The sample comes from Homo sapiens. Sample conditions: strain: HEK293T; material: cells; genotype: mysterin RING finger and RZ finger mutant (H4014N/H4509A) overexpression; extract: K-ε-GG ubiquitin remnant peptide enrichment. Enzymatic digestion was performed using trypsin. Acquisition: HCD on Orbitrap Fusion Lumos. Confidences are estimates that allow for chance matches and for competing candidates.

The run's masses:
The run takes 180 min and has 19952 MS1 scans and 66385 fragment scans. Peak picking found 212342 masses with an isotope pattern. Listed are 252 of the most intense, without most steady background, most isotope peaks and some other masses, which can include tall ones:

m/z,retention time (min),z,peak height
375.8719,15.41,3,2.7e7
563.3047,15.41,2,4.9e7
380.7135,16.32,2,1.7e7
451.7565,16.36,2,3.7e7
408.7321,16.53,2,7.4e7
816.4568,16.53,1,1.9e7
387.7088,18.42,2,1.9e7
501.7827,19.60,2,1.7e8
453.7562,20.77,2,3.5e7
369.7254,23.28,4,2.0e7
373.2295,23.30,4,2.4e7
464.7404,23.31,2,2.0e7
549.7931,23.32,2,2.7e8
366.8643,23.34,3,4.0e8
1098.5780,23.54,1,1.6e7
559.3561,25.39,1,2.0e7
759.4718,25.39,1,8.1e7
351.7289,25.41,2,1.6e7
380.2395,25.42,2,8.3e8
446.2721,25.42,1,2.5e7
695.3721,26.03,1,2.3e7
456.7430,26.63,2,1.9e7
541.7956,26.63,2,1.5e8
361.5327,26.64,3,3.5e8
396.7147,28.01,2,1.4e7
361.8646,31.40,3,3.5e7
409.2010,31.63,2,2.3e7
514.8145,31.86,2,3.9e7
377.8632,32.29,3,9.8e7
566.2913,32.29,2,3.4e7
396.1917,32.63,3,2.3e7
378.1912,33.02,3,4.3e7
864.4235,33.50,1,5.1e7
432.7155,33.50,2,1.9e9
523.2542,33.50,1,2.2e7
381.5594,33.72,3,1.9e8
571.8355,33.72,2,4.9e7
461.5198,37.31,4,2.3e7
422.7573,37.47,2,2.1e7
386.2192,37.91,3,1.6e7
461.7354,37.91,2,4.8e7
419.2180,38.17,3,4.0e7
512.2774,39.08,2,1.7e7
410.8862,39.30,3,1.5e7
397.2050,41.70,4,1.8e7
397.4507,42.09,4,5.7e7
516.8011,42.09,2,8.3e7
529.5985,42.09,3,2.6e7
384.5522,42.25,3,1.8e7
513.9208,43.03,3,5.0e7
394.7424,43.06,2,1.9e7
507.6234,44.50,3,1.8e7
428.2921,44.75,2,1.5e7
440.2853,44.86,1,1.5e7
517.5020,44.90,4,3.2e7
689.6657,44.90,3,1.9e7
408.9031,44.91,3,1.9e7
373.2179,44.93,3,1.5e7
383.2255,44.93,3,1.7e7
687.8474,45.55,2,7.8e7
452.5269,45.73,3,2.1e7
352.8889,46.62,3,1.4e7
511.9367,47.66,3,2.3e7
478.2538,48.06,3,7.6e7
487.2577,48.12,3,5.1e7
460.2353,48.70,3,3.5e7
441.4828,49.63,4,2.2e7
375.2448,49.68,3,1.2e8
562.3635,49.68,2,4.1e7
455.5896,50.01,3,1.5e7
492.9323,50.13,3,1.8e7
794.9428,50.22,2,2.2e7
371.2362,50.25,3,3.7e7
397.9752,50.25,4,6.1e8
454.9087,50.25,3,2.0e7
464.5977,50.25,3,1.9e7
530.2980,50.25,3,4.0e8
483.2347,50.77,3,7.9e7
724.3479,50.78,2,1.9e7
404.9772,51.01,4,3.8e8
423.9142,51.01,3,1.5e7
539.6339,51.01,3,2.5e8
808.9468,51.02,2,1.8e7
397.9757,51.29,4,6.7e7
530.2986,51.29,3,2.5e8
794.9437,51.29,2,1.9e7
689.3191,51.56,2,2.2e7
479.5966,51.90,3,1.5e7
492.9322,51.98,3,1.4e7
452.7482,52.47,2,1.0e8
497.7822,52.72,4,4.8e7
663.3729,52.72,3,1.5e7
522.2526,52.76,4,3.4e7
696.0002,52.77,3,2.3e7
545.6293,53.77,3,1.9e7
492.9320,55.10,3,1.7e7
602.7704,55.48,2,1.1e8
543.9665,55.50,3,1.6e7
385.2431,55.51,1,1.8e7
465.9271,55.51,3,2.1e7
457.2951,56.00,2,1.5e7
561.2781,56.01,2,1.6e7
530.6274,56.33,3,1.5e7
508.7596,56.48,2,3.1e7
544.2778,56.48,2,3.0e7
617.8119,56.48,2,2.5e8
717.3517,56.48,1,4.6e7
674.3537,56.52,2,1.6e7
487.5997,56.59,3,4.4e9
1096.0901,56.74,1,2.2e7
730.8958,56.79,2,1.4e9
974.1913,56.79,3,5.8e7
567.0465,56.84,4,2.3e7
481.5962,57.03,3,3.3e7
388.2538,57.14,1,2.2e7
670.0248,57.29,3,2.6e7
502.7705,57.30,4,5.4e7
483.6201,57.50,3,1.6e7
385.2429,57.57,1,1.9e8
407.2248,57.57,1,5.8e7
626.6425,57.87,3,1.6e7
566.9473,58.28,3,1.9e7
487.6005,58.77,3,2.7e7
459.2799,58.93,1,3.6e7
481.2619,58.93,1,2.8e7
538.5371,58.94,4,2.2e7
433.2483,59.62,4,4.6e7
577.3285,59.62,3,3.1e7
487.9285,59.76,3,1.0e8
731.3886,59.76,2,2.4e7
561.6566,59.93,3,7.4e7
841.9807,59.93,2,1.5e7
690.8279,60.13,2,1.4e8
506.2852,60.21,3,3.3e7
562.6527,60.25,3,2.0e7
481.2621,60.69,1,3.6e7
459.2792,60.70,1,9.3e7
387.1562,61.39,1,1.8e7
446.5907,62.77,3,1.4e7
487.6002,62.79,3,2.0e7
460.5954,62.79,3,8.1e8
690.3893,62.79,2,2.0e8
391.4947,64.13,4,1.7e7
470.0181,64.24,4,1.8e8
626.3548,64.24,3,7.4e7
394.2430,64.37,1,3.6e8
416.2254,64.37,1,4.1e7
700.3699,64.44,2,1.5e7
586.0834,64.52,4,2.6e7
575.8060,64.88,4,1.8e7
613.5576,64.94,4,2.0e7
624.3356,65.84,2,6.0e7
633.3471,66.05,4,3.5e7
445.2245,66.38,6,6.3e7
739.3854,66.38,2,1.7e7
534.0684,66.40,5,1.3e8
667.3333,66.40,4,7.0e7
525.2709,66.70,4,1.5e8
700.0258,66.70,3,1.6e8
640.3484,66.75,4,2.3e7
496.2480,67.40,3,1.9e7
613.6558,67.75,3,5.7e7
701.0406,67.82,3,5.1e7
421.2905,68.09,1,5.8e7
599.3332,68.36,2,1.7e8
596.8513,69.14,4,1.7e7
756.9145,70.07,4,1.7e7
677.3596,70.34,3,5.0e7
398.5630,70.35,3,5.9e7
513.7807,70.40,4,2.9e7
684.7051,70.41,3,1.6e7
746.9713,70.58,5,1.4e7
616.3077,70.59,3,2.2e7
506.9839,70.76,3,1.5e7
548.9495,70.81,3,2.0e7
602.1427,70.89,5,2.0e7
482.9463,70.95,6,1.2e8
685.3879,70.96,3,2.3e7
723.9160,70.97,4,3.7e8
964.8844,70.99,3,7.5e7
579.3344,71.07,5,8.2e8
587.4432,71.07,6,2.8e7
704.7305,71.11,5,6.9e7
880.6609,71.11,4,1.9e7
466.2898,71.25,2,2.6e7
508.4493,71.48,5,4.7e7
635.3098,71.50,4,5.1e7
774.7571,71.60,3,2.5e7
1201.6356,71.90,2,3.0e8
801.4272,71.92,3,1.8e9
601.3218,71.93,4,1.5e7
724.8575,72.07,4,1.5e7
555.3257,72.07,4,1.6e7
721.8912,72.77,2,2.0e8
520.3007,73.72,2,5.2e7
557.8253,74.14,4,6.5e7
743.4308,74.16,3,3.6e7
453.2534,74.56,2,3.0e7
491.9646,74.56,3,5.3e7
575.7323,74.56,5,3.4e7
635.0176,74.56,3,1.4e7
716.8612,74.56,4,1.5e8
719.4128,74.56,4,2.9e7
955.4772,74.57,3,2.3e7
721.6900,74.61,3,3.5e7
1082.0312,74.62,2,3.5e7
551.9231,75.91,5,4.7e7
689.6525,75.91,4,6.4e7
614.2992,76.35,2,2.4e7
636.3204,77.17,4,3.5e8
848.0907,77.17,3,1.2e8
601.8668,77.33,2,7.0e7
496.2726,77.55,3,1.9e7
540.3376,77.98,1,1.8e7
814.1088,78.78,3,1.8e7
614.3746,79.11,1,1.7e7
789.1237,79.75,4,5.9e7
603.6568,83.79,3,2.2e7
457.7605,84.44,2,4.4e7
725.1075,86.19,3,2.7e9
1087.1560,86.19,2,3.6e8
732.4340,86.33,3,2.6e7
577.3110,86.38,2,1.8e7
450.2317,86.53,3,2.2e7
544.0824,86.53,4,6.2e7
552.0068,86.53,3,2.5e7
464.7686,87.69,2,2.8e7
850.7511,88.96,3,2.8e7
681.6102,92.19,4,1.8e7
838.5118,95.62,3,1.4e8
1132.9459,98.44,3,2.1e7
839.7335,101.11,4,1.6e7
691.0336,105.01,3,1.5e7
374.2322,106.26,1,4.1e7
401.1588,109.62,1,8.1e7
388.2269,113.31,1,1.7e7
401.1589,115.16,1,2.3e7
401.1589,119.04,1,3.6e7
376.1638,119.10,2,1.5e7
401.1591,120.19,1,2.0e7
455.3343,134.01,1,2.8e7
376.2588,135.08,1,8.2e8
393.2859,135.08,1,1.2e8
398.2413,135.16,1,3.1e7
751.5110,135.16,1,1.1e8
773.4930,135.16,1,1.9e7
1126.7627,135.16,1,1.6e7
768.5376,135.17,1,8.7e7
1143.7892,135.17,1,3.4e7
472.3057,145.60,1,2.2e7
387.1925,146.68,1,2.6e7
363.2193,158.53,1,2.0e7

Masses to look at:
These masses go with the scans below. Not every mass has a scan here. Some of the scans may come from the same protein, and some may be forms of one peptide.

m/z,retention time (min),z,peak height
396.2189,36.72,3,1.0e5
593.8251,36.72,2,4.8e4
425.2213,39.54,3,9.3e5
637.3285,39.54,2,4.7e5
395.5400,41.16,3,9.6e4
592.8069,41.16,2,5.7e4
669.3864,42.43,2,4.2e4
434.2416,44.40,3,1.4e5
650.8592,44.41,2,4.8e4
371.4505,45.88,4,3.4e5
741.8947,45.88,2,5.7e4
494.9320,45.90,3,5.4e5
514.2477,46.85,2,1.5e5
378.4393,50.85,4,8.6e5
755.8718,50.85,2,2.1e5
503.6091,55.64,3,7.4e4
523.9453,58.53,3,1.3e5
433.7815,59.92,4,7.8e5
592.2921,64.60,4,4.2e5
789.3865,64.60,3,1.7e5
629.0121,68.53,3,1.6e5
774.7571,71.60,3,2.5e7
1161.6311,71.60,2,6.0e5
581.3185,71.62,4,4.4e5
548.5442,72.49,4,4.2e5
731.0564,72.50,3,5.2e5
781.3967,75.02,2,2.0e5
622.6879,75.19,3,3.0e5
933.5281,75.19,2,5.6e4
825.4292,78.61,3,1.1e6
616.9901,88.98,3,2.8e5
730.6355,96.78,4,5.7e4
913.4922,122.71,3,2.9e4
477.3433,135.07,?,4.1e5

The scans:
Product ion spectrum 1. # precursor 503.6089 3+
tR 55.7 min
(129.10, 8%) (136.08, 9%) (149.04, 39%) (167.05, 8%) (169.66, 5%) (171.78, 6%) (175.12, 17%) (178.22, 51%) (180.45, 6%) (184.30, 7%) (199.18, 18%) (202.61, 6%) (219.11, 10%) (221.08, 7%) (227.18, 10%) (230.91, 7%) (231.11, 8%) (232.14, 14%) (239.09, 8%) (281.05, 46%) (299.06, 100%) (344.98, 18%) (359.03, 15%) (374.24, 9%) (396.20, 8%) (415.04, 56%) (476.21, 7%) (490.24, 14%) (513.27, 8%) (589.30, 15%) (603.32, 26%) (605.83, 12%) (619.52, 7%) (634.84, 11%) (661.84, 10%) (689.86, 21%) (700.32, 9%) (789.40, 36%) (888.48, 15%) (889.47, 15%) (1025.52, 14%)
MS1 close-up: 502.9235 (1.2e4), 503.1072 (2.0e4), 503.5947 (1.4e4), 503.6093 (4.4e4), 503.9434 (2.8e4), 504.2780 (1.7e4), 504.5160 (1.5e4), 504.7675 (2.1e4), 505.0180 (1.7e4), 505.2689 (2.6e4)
Labelled peaks:
ion	m/z
y1 +R	175.12
y3 +WE	490.24
y4 +L	603.32
y5 +W	789.40
y6 +V	888.48
y7 +H	1025.52
y7 2+	513.27
y9-NH3 2+	689.86
b6-NH3	889.47
Proposed peptides:
#1 IQK[GG]HVWLWER | near certain, 99%

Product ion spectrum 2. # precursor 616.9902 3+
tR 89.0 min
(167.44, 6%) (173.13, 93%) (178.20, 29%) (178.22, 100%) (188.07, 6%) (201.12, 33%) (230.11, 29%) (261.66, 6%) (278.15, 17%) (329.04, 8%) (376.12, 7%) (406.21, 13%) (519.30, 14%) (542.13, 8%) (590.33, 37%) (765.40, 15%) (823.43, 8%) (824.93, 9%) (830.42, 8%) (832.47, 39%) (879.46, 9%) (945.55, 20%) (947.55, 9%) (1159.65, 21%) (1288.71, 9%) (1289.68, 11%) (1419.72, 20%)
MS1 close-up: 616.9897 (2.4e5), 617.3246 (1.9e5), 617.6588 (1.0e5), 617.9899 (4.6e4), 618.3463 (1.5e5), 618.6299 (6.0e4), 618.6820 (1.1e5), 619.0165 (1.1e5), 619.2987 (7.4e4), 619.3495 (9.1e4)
Labelled peaks:
ion	m/z
y2 +MK	278.15
y3 +Q	406.21
y4 +L	519.30
y5 +A	590.33
y6 +K[GG]	832.47
y7 +L	945.55
y9 +DV	1159.65
y11 +ME	1419.72
y13 2+ +TQ	824.93
b2 +SL	201.12
y12-H2O 2+	765.40
a2	173.13
int TQ	230.11
int MED	376.12
Proposed peptides:
#1 SLTQMEDVLK[GG]ALQMK | near certain, 99%

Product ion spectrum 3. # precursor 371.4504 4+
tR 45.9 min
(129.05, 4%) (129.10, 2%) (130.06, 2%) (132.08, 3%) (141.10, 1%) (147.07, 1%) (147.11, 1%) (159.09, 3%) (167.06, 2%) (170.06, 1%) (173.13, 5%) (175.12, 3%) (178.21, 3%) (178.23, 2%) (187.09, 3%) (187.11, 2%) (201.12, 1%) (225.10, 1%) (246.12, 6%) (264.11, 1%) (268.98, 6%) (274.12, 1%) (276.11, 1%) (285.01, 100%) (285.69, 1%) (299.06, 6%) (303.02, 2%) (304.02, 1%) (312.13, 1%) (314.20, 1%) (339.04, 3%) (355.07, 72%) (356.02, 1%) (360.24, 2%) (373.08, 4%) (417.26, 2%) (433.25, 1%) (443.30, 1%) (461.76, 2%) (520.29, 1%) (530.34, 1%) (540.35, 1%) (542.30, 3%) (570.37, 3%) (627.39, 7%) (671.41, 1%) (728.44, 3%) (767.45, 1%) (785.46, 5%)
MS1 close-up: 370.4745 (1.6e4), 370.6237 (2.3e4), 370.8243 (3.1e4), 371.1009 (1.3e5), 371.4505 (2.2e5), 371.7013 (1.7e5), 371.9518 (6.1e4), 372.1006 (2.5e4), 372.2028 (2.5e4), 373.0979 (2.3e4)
Labelled peaks:
ion	m/z
y1 +R	175.12
y2 +K[GG]	417.26
y3 +L	530.34
y4 +P	627.39
y4 2+	314.20
y5 +T	728.44
y6 +G	785.46
y7 2+ +H	461.76
b2 +LS	201.12
y6-H2O	767.45
a2	173.13
imm(W)	159.09
Proposed peptides:
#1 LSWSSHGTPLK[GG]R | very likely, 90%

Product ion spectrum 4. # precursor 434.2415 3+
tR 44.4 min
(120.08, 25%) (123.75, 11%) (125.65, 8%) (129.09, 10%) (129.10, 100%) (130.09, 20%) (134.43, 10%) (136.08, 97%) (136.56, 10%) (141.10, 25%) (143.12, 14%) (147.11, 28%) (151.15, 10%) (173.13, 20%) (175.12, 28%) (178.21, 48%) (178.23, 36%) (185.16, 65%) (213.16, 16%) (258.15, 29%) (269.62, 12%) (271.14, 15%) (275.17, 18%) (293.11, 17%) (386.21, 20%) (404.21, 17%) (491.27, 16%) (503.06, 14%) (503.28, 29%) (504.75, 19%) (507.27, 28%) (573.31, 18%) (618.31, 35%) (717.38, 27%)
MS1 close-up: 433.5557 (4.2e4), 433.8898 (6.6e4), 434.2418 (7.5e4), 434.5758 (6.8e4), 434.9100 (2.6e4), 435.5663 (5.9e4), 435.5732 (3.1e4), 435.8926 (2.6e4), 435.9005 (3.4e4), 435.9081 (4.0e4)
Labelled peaks:
ion	m/z
y1 +K	147.11
y2 +Q	275.17
y3 +E	404.21
y4 +V	503.28
y5 +D	618.31
y6 +V	717.38
b2 +VL	213.16
y1-H2O	129.10
y1-NH3	130.09
y2-NH3	258.15
y3-H2O	386.21
a2	185.16
Proposed peptides:
#1 VLEK[GG]VDVEQK | near certain, 99%

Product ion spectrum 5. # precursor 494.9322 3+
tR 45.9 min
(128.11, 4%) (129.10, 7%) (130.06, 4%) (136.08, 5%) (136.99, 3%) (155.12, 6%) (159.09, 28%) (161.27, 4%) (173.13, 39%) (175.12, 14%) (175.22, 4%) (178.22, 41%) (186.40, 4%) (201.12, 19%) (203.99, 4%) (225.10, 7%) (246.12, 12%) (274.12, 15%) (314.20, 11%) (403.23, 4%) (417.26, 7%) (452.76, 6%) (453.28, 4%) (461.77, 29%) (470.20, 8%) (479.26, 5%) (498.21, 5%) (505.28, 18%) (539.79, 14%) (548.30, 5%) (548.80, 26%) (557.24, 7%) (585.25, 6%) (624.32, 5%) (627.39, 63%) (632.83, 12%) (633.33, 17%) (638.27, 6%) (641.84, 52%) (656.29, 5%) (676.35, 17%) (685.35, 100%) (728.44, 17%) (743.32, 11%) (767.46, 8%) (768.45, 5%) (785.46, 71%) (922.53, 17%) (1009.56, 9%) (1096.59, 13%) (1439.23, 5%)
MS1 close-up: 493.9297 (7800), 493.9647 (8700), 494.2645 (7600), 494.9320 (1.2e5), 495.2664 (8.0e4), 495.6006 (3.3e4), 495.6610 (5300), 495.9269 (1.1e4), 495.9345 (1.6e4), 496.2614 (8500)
Same neutral mass as scan 3, at another charge and at about the same time. Shared peaks include scan 3's b2, y1, y2, y4, y4 2+, y5, y6 and y7 2+.
Labelled peaks:
ion	m/z
y1 +R	175.12
y2 +K[GG]	417.26
y4 +PL	627.39
y4 2+	314.20
y5 +T	728.44
y6 +G	785.46
y7 +H	922.53
y7 2+	461.77
y8 +S	1009.56
y8 2+	505.28
y9 +S	1096.59
y9 2+	548.80
y10 2+ +W	641.84
y11 2+ +S	685.35
b2 +LS	201.12
y6-H2O	767.46
y7-H2O 2+	452.76
y9-H2O 2+	539.79
y10-H2O 2+	632.83
y10-NH3 2+	633.33
y11-H2O 2+	676.35
a2	173.13
int SH	225.10
int SW-CO	246.12
int SW	274.12
int WSSH	498.21
imm(W)	159.09
Proposed peptides:
#1 LSWSSHGTPLK[GG]R | near certain, 99%

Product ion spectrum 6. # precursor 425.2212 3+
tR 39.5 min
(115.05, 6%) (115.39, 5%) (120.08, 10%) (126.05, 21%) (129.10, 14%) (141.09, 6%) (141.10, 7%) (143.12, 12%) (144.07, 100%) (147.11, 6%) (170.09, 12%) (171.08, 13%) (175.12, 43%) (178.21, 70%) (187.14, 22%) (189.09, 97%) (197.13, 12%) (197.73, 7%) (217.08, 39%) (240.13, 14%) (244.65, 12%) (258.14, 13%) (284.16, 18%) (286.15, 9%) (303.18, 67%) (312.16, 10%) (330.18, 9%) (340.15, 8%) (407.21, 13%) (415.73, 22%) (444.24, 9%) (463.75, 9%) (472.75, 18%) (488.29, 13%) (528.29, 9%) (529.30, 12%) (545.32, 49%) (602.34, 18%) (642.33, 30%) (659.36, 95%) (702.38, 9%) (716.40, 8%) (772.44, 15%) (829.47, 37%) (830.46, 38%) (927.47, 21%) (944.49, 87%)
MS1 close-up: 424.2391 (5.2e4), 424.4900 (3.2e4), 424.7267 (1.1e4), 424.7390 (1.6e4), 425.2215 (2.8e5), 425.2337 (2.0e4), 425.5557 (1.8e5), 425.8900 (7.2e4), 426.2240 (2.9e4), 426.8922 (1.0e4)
Labelled peaks:
ion	m/z
y1 +R	175.12
y4 +VRD	545.32
y5 +N	659.36
y5 2+	330.18
y7 +AV	829.47
y8 +D	944.49
y8 2+	472.75
y4-NH3	528.29
y5-NH3	642.33
y8-NH3	927.47
y8-H2O 2+	463.75
b3-H2O	312.16
Proposed peptides:
#1 ELSDAVNVRDR | very likely, 95%

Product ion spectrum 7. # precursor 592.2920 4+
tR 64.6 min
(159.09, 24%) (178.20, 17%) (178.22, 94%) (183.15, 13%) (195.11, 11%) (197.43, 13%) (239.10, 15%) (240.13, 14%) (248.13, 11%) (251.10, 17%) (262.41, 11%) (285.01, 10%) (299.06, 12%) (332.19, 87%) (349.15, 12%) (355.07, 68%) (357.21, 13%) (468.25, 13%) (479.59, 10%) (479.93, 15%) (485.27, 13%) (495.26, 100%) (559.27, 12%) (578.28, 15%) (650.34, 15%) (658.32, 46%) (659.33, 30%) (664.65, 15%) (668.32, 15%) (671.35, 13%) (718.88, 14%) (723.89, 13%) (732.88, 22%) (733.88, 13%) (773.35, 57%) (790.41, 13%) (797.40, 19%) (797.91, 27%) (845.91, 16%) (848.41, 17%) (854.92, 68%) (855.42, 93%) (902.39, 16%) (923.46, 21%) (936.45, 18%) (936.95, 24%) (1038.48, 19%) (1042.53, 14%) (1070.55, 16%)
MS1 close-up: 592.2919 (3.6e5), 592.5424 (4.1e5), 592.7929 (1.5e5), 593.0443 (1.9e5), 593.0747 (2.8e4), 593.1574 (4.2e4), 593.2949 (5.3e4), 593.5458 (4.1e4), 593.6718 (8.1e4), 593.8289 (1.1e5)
Labelled peaks:
ion	m/z
y3 +GQK	332.19
y4 +Y	495.26
y4 2+	248.13
y5 +Y	658.32
y6 +D	773.35
y7 +E	902.39
y12 2+	848.41
b3 +KVE	357.21
b4 +Q	485.27
b5 +W	671.35
b7 +K[GG]E	1042.53
b10 2+ +KFF	732.88
b11 2+ +E	797.40
b12 2+ +D	854.92
b13 2+ +Y	936.45
b4-NH3	468.25
b9-H2O 2+	650.34
b12-H2O 2+	845.91
int YGQ	349.15
imm(W)	159.09
b11 2+ isotope	797.91
b12 2+ isotope	855.42
b13 2+ isotope	936.95
Proposed peptides:
#1 KVEQWK[GG]EKFFEDYYGQK | very likely, 85%
#2 KVEQWKEK[GG]FFEDYYGQK | long shot, 15%
The fragments leave the site open.

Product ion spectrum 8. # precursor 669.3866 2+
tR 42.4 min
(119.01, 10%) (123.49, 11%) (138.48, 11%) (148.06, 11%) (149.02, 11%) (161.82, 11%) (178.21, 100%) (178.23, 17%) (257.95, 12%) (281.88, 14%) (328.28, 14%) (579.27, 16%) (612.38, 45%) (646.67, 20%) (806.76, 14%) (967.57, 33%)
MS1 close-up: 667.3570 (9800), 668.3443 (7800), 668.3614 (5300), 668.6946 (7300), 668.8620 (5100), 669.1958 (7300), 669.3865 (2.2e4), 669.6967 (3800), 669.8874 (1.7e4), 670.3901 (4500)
Labelled peaks:
ion	m/z
y6	612.38
y9 +QQV	967.57
Proposed peptides:
#1 K[GG]QQQVPVAGIR | toss-up, 60%
#2 other | toss-up, 40%

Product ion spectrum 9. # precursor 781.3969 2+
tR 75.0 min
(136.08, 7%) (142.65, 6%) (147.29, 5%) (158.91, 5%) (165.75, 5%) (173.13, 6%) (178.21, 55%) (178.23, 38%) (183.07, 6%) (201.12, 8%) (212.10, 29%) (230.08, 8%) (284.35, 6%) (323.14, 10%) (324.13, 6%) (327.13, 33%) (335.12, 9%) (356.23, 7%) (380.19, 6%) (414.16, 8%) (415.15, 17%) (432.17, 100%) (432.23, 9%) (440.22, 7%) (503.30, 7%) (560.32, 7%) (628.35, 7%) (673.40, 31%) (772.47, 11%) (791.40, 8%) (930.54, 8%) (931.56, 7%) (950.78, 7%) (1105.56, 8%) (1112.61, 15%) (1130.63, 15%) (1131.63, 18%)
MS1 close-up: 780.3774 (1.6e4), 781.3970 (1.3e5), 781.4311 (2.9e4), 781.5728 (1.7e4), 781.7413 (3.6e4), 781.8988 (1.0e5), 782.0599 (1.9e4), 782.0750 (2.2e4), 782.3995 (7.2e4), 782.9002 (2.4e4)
Labelled peaks:
ion	m/z
y3 +NDS	335.12
y4 +P	432.17
b10	1130.63
y4-H2O	414.16
y4-NH3	415.15
b2-H2O	183.07
b5-H2O	440.22
b10-H2O	1112.61
int PND	327.13
int K[GG]LF	503.30
b10 isotope	1131.63
Proposed peptides:
#1 EAGTVK[GG]LFGLPNDS | toss-up, 60%
#2 other | toss-up, 40%

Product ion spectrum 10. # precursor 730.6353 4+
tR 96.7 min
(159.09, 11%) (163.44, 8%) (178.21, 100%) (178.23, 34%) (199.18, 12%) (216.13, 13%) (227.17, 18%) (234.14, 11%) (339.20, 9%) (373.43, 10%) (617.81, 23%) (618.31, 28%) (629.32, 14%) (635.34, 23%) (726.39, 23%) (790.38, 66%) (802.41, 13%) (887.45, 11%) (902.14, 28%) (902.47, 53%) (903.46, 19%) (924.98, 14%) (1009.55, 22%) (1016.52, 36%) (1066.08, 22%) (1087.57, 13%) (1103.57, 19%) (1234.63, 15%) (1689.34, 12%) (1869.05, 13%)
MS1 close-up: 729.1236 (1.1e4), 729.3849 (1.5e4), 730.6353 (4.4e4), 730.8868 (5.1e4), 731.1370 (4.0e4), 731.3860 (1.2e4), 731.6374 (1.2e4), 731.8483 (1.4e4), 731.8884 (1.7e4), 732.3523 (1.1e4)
Labelled peaks:
ion	m/z
y2 +SK	234.14
y7	790.38
y8 +L	903.46
y10 +SL	1103.57
y23 3+	902.14
b2 +SK	216.13
b16 3+	635.34
prec-NH3 4+	726.39
imm(W)	159.09
y23 3+ isotope	902.47
Proposed peptides:
#1 SKNVGWRLDYFLLSHSLLPALC[Carbamidomethyl]DSK | very likely, 90%

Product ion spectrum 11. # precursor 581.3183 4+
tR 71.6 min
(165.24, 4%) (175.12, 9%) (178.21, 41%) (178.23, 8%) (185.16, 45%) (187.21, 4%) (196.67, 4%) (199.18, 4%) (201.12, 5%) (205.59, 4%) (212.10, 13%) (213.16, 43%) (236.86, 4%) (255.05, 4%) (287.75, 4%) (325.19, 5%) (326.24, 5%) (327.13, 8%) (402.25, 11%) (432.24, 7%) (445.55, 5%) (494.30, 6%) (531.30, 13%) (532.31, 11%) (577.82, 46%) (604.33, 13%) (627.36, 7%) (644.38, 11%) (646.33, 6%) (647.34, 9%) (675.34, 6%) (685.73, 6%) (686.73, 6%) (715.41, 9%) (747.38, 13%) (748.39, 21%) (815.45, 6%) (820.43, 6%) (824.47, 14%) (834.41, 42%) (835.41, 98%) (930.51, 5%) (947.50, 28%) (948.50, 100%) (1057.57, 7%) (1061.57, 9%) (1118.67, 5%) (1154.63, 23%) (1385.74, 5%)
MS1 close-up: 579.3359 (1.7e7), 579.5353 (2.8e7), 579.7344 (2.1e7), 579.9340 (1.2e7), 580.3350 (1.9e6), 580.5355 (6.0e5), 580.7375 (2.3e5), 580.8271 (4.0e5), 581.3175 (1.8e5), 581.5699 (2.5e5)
Labelled peaks:
ion	m/z
y1 +R	175.12
y3 +VQ	402.25
y4 +K[GG]	644.38
y5 +A	715.41
y9	1057.57
y10 +P	1154.63
y10 2+	577.82
y11 2+ +V	627.36
y15 2+	824.47
b6	675.34
y15-H2O 2+	815.45
Proposed peptides:
#1 VGINYQPPTVVPGGDLAK[GG]VQR | very likely, 90%

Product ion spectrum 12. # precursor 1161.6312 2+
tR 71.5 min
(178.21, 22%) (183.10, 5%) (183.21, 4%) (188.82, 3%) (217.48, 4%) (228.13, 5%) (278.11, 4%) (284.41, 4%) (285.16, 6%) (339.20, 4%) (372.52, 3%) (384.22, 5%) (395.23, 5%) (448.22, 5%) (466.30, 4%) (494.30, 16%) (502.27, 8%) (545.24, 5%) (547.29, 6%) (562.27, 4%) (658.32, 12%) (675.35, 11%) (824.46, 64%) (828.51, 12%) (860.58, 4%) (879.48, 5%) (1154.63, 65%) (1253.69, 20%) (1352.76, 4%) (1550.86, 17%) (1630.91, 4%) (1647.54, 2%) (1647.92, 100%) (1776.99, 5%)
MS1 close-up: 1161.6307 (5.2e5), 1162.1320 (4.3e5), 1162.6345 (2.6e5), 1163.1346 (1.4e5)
The same neutral mass as scan 11, in a different charge state and at about the same time. The peaks in common include scan 11's b6, y10 and y15 2+.
Labelled peaks:
ion	m/z
y6	828.51
y10	1154.63
y11 +V	1253.69
y12 +V	1352.76
y14 +PT	1550.86
y15 +P	1647.92
y15 2+	824.46
b4	384.22
b5 +Y	547.29
b6 +Q	675.35
y16-H2O 2+	879.48
b6-NH3	658.32
int IN	228.13
int NY	278.11
int GIN	285.16
int PPTV	395.23
int GINY	448.22
int PPTVV	494.30
Proposed peptides:
#1 VGINYQPPTVVPGGDLAK[GG]VQR | very likely, 90%

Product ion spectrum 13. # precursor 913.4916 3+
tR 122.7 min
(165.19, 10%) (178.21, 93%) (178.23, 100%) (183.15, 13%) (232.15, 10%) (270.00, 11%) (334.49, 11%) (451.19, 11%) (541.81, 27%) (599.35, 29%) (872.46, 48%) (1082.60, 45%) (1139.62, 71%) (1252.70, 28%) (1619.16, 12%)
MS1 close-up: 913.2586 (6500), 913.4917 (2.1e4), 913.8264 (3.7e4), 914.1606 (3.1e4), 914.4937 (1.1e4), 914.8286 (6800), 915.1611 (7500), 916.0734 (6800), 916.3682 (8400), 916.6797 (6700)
Labelled peaks:
ion	m/z
y5	599.35
y7 +C[Carbamidomethyl]L	872.46
y9 +PI	1082.60
y9 2+	541.81
y10 +G	1139.62
y11 +L	1252.70
Proposed peptides:
#1 GLTELMQPNFELLLGPIC[Carbamidomethyl]LPLVDR | toss-up, 60%
#2 other | toss-up, 40%

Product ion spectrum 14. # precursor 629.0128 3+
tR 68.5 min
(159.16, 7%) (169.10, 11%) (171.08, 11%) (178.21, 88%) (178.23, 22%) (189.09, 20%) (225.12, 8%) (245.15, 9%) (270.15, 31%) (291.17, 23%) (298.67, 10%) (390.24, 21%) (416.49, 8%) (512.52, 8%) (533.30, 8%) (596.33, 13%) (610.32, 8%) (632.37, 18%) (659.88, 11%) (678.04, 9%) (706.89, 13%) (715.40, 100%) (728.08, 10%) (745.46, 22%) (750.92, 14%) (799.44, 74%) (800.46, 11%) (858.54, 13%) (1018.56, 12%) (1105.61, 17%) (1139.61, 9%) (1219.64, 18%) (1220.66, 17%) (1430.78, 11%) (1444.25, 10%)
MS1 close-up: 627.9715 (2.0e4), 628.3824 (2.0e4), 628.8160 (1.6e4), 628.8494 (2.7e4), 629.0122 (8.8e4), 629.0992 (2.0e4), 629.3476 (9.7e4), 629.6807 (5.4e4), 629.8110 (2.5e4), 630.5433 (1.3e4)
Labelled peaks:
ion	m/z
y3 +GSK	291.17
y4 +V	390.24
y5 +K[GG]	632.37
y6 +L	745.46
y7 +L	858.54
y8 +C[Carbamidomethyl]	1018.56
y9 +S	1105.61
y10 +N	1219.64
y10 2+	610.32
y12 2+ +PL	715.40
y13 2+ +A	750.92
y14 2+ +P	799.44
y14 3+	533.30
b2 +TS	189.09
y12-NH3 2+	706.89
b2-H2O	171.08
b3-H2O	270.15
int PA	169.10
Proposed peptides:
#1 TSVPAPLNSC[Carbamidomethyl]LLK[GG]VGSK | near certain, 99%

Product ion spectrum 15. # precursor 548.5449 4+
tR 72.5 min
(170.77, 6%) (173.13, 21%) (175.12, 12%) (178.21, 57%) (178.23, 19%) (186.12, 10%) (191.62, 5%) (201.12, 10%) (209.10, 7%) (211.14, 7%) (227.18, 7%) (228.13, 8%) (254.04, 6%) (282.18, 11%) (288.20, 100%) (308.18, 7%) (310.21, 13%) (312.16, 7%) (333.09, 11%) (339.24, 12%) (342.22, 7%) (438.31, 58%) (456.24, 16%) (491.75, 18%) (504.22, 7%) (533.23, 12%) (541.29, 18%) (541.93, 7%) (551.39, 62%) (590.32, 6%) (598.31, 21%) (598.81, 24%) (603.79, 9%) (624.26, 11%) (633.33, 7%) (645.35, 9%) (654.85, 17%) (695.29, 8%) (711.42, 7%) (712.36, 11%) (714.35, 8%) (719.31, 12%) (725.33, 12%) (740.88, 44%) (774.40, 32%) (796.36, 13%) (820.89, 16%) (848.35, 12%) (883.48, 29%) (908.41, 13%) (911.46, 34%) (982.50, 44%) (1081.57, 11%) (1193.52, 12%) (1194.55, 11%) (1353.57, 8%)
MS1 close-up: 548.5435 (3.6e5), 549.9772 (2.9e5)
Labelled peaks:
ion	m/z
y1 +R	175.12
y2 +L	288.20
y5 +EID	645.35
y6 +E	774.40
y7 +H	911.46
y7 2+	456.24
y8 +A	982.50
y8 2+	491.75
y9 +V	1081.57
y9 2+	541.29
y10 2+ +N	598.31
y11 2+ +L	654.85
y12 2+ +D	712.36
y13 2+ +G	740.88
y14 2+ +C[Carbamidomethyl]	820.89
b3 +KPL	339.24
b4 +V	438.31
b5 +L	551.39
b6 +C[Carbamidomethyl]	711.42
b8 +GD	883.48
b4-NH3 2+	211.14
int AH	209.10
int LN	228.13
int PLV	310.21
int C[Carbamidomethyl]GD	333.09
y10 2+ isotope	598.81
Proposed peptides:
#1 KPLVLC[Carbamidomethyl]GDLNVAHEEIDLR | near certain, 99%

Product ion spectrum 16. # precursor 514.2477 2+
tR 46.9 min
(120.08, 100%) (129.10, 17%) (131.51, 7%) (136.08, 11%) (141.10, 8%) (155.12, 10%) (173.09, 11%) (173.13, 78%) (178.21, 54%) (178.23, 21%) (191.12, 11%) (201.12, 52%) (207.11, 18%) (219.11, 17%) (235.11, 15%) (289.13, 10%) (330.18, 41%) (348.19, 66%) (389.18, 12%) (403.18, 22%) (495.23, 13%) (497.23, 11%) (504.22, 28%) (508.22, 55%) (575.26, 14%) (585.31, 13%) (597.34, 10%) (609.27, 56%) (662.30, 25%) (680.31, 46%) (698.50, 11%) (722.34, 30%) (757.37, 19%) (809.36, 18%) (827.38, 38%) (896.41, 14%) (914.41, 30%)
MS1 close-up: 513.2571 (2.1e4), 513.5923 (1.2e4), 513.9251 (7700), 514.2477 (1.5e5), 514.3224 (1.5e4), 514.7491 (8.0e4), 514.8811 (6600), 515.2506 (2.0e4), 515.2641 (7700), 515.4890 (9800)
Labelled peaks:
ion	m/z
y3 +C[Carbamidomethyl]K[GG]S	508.22
y4 +T	609.27
y6 +FA	827.38
y7 +S	914.41
b2 +LS	201.12
b3 +F	348.19
b6 +ATC[Carbamidomethyl]	680.31
y6-H2O	809.36
y7-H2O	896.41
b3-H2O	330.18
b6-H2O	662.30
a2	173.13
int AT	173.09
int FA-CO	191.12
int SF-CO	207.11
int FA	219.11
int SF	235.11
int C[Carbamidomethyl]K[GG]	403.18
int TC[Carbamidomethyl]K[GG]	504.22
int ATC[Carbamidomethyl]K[GG]	575.26
imm(F)	120.08
Proposed peptides:
#1 LSFATC[Carbamidomethyl]K[GG]S | near certain, 99%

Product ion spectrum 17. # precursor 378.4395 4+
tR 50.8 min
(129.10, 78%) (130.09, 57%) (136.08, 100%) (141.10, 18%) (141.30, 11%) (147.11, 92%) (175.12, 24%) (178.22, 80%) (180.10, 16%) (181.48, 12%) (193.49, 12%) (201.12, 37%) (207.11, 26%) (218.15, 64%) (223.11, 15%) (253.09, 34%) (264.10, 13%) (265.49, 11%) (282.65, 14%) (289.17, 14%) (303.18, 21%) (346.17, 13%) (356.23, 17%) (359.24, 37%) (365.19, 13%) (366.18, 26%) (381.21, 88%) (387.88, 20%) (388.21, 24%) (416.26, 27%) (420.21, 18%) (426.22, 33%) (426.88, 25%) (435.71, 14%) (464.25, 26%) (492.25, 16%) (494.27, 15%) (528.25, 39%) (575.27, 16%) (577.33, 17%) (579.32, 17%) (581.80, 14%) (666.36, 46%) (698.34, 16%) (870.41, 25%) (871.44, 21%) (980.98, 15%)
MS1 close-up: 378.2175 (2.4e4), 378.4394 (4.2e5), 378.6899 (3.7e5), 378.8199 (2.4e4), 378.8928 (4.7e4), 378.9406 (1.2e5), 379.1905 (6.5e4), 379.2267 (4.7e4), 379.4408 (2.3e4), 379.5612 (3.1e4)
Labelled peaks:
ion	m/z
y1 +K	147.11
y2 +A	218.15
y3 +Y	381.21
y4 +M[Oxidation]	528.25
b3 +LDH	366.18
b6 +K[GG]FD	870.41
b6 2+	435.71
b7 2+ +L	492.25
y1-H2O	129.10
y1-NH3	130.09
y4-CH4SO	464.25
a2	201.12
int DH	253.09
imm(Y)	136.08
Proposed peptides:
#1 LDHK[GG]FDLM[Oxidation]YAK | near certain, 99%

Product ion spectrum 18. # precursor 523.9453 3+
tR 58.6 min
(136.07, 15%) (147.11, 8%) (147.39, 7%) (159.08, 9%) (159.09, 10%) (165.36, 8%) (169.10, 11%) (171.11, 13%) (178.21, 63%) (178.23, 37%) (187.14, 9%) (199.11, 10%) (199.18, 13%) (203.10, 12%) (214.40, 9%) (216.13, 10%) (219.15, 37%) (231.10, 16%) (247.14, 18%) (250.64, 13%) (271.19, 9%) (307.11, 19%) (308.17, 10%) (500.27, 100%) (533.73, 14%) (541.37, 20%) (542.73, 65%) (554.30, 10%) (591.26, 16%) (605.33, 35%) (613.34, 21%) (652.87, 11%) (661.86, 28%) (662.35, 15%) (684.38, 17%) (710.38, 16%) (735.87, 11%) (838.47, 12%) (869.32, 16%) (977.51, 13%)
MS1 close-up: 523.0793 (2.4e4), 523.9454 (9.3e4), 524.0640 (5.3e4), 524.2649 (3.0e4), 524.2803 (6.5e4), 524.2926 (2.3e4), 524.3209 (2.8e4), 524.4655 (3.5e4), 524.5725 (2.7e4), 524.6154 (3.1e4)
Labelled peaks:
ion	m/z
y4	500.27
y4 2+	250.64
y5 +L	613.34
y6 +A	684.38
y10 2+	605.33
y11 2+ +N	662.35
y12 2+ +F	735.87
b2 +VF	247.14
a2	219.15
int PEGK[GG]AL	710.38
Proposed peptides:
#1 VFNPEGK[GG]ALPPMR | near certain, 99%

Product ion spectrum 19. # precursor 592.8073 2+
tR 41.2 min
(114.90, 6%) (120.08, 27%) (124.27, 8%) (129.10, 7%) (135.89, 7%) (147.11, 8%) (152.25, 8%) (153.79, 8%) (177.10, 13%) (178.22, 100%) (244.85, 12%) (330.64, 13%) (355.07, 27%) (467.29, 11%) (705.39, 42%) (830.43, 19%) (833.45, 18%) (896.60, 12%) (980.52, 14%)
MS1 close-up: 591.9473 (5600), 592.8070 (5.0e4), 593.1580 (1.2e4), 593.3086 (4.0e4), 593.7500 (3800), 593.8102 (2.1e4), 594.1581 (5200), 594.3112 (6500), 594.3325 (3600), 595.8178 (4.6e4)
Labelled peaks:
ion	m/z
y1 +K	147.11
y6	705.39
y7 +Q	833.45
y8 +F	980.52
y1-H2O	129.10
a2	177.10
imm(F)	120.08
Proposed peptides:
#1 GFFQSAK[GG]ASK | very likely, 90%

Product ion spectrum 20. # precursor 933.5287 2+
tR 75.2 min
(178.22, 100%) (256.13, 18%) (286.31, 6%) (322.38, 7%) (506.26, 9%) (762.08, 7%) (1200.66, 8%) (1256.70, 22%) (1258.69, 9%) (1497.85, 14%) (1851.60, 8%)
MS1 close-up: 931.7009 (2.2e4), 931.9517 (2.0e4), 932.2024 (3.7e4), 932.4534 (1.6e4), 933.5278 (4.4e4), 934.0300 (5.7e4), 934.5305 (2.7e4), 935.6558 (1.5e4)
Labelled peaks:
ion	m/z
y4	506.26
y10	1256.70
y13 +AAV	1497.85
b3 +SPA	256.13
Proposed peptides:
#1 SPAIAAVGPIK[GG]QLPDFK | very likely, 85%
#2 other | long shot, 15%

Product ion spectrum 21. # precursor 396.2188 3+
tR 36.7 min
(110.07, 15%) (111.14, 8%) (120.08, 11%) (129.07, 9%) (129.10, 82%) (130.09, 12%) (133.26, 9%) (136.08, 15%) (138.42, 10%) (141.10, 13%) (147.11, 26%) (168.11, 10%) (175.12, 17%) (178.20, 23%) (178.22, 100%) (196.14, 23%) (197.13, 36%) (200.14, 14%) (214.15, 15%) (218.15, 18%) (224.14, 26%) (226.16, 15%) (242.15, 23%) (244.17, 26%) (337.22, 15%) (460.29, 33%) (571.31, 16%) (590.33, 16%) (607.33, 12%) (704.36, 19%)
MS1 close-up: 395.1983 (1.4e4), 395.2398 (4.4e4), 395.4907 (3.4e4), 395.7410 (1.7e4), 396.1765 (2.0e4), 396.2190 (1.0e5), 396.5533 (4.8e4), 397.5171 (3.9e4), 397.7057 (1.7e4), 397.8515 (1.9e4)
Labelled peaks:
ion	m/z
y1 +K	147.11
y2 +A	218.15
y3 +K[GG]	460.29
y5 +DE	704.36
b2 +QL	242.15
y1-H2O	129.10
y1-NH3	130.09
y2-H2O	200.14
y4-H2O	571.31
b2-H2O	224.14
b3-H2O	337.22
a2	214.15
Proposed peptides:
#1 QLLQDEK[GG]AK | near certain, 99%

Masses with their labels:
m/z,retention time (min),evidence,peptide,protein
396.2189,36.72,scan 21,QLLQDEK[GG]AK,TAX1BP1
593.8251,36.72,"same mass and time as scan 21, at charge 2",QLLQDEK[GG]AK,TAX1BP1
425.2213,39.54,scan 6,ELSDAVNVRDR,TAX1BP1
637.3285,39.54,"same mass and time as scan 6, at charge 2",ELSDAVNVRDR,TAX1BP1
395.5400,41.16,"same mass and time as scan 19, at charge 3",GFFQSAK[GG]ASK,MED20
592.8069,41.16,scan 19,GFFQSAK[GG]ASK,MED20
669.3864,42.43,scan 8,K[GG]QQQVPVAGIR (uncertain),"MED20, if the peptide is right"
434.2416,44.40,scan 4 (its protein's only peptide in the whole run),VLEK[GG]VDVEQK,CHP1 (rests on one peptide)
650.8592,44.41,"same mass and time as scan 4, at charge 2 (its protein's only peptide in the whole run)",VLEK[GG]VDVEQK,CHP1 (rests on one peptide)
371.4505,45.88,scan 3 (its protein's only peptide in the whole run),LSWSSHGTPLK[GG]R,USP30 (rests on one peptide)
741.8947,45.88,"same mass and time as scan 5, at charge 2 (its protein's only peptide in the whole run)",LSWSSHGTPLK[GG]R,USP30 (rests on one peptide)
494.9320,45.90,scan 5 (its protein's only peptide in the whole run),LSWSSHGTPLK[GG]R,USP30 (rests on one peptide)
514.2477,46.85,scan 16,LSFATC[Carbamidomethyl]K[GG]S,MIS18A
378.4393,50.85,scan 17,LDHK[GG]FDLM[Oxidation]YAK,TUBA1A (or a close relative)
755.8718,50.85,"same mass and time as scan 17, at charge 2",LDHK[GG]FDLM[Oxidation]YAK,TUBA1A (or a close relative)
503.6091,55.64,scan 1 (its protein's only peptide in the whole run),IQK[GG]HVWLWER,ATP2C1 (or a close relative) (rests on one peptide)
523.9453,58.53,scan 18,VFNPEGK[GG]ALPPMR,GTF3C4
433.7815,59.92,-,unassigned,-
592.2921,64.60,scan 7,KVEQWK[GG]EKFFEDYYGQK (site uncertain),ASXL1
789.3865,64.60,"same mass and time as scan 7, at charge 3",KVEQWK[GG]EKFFEDYYGQK (site uncertain),ASXL1
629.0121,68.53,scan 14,TSVPAPLNSC[Carbamidomethyl]LLK[GG]VGSK,GTF3C4
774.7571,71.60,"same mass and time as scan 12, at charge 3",VGINYQPPTVVPGGDLAK[GG]VQR,TUBA1A (or a close relative)
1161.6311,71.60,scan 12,VGINYQPPTVVPGGDLAK[GG]VQR,TUBA1A (or a close relative)
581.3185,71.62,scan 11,VGINYQPPTVVPGGDLAK[GG]VQR,TUBA1A (or a close relative)
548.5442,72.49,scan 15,KPLVLC[Carbamidomethyl]GDLNVAHEEIDLR,APEX1
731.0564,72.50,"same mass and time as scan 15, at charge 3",KPLVLC[Carbamidomethyl]GDLNVAHEEIDLR,APEX1
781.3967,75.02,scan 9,EAGTVK[GG]LFGLPNDS (uncertain),"THOC3, if the peptide is right"
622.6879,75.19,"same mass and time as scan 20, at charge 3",SPAIAAVGPIK[GG]QLPDFK,PMPCB
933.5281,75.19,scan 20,SPAIAAVGPIK[GG]QLPDFK,PMPCB
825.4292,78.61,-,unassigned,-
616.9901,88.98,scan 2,SLTQMEDVLK[GG]ALQMK,MIS18A
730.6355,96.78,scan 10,SKNVGWRLDYFLLSHSLLPALC[Carbamidomethyl]DSK,APEX1
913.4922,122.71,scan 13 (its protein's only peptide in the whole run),GLTELMQPNFELLLGPIC[Carbamidomethyl]LPLVDR (uncertain),"MAP3K5, if the peptide is right (rests on one peptide)"
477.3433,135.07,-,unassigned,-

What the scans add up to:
- Scans 2 and 16: 2 peptides of Protein Mis18-alpha (MIS18A, Q9NYP9). These scans cover residues 204-218 and 226-233 of its 233 residues.
- Scans 6 and 21: 2 peptides of Tax1-binding protein 1 (TAX1BP1, Q86VP1). These scans cover residues 376-386 and 543-551 of its 789 residues.
- Scans 10 and 15: 2 peptides of DNA repair nuclease/redox regulator APEX1 (APEX1, P27695). These scans cover residues 203-221 and 275-299 of its 318 residues.
- Scans 11, 12 and 17: 2 peptides of Tubulin alpha-1A chain (TUBA1A, Q71U36). These scans cover residues 353-373 and 391-401 of its 451 residues. Each could also come from a close relative.
- Scans 14 and 18: 2 peptides of General transcription factor 3C polypeptide 4 (GTF3C4, Q9UKN8). These scans cover residues 107-123 and 150-162 of its 822 residues.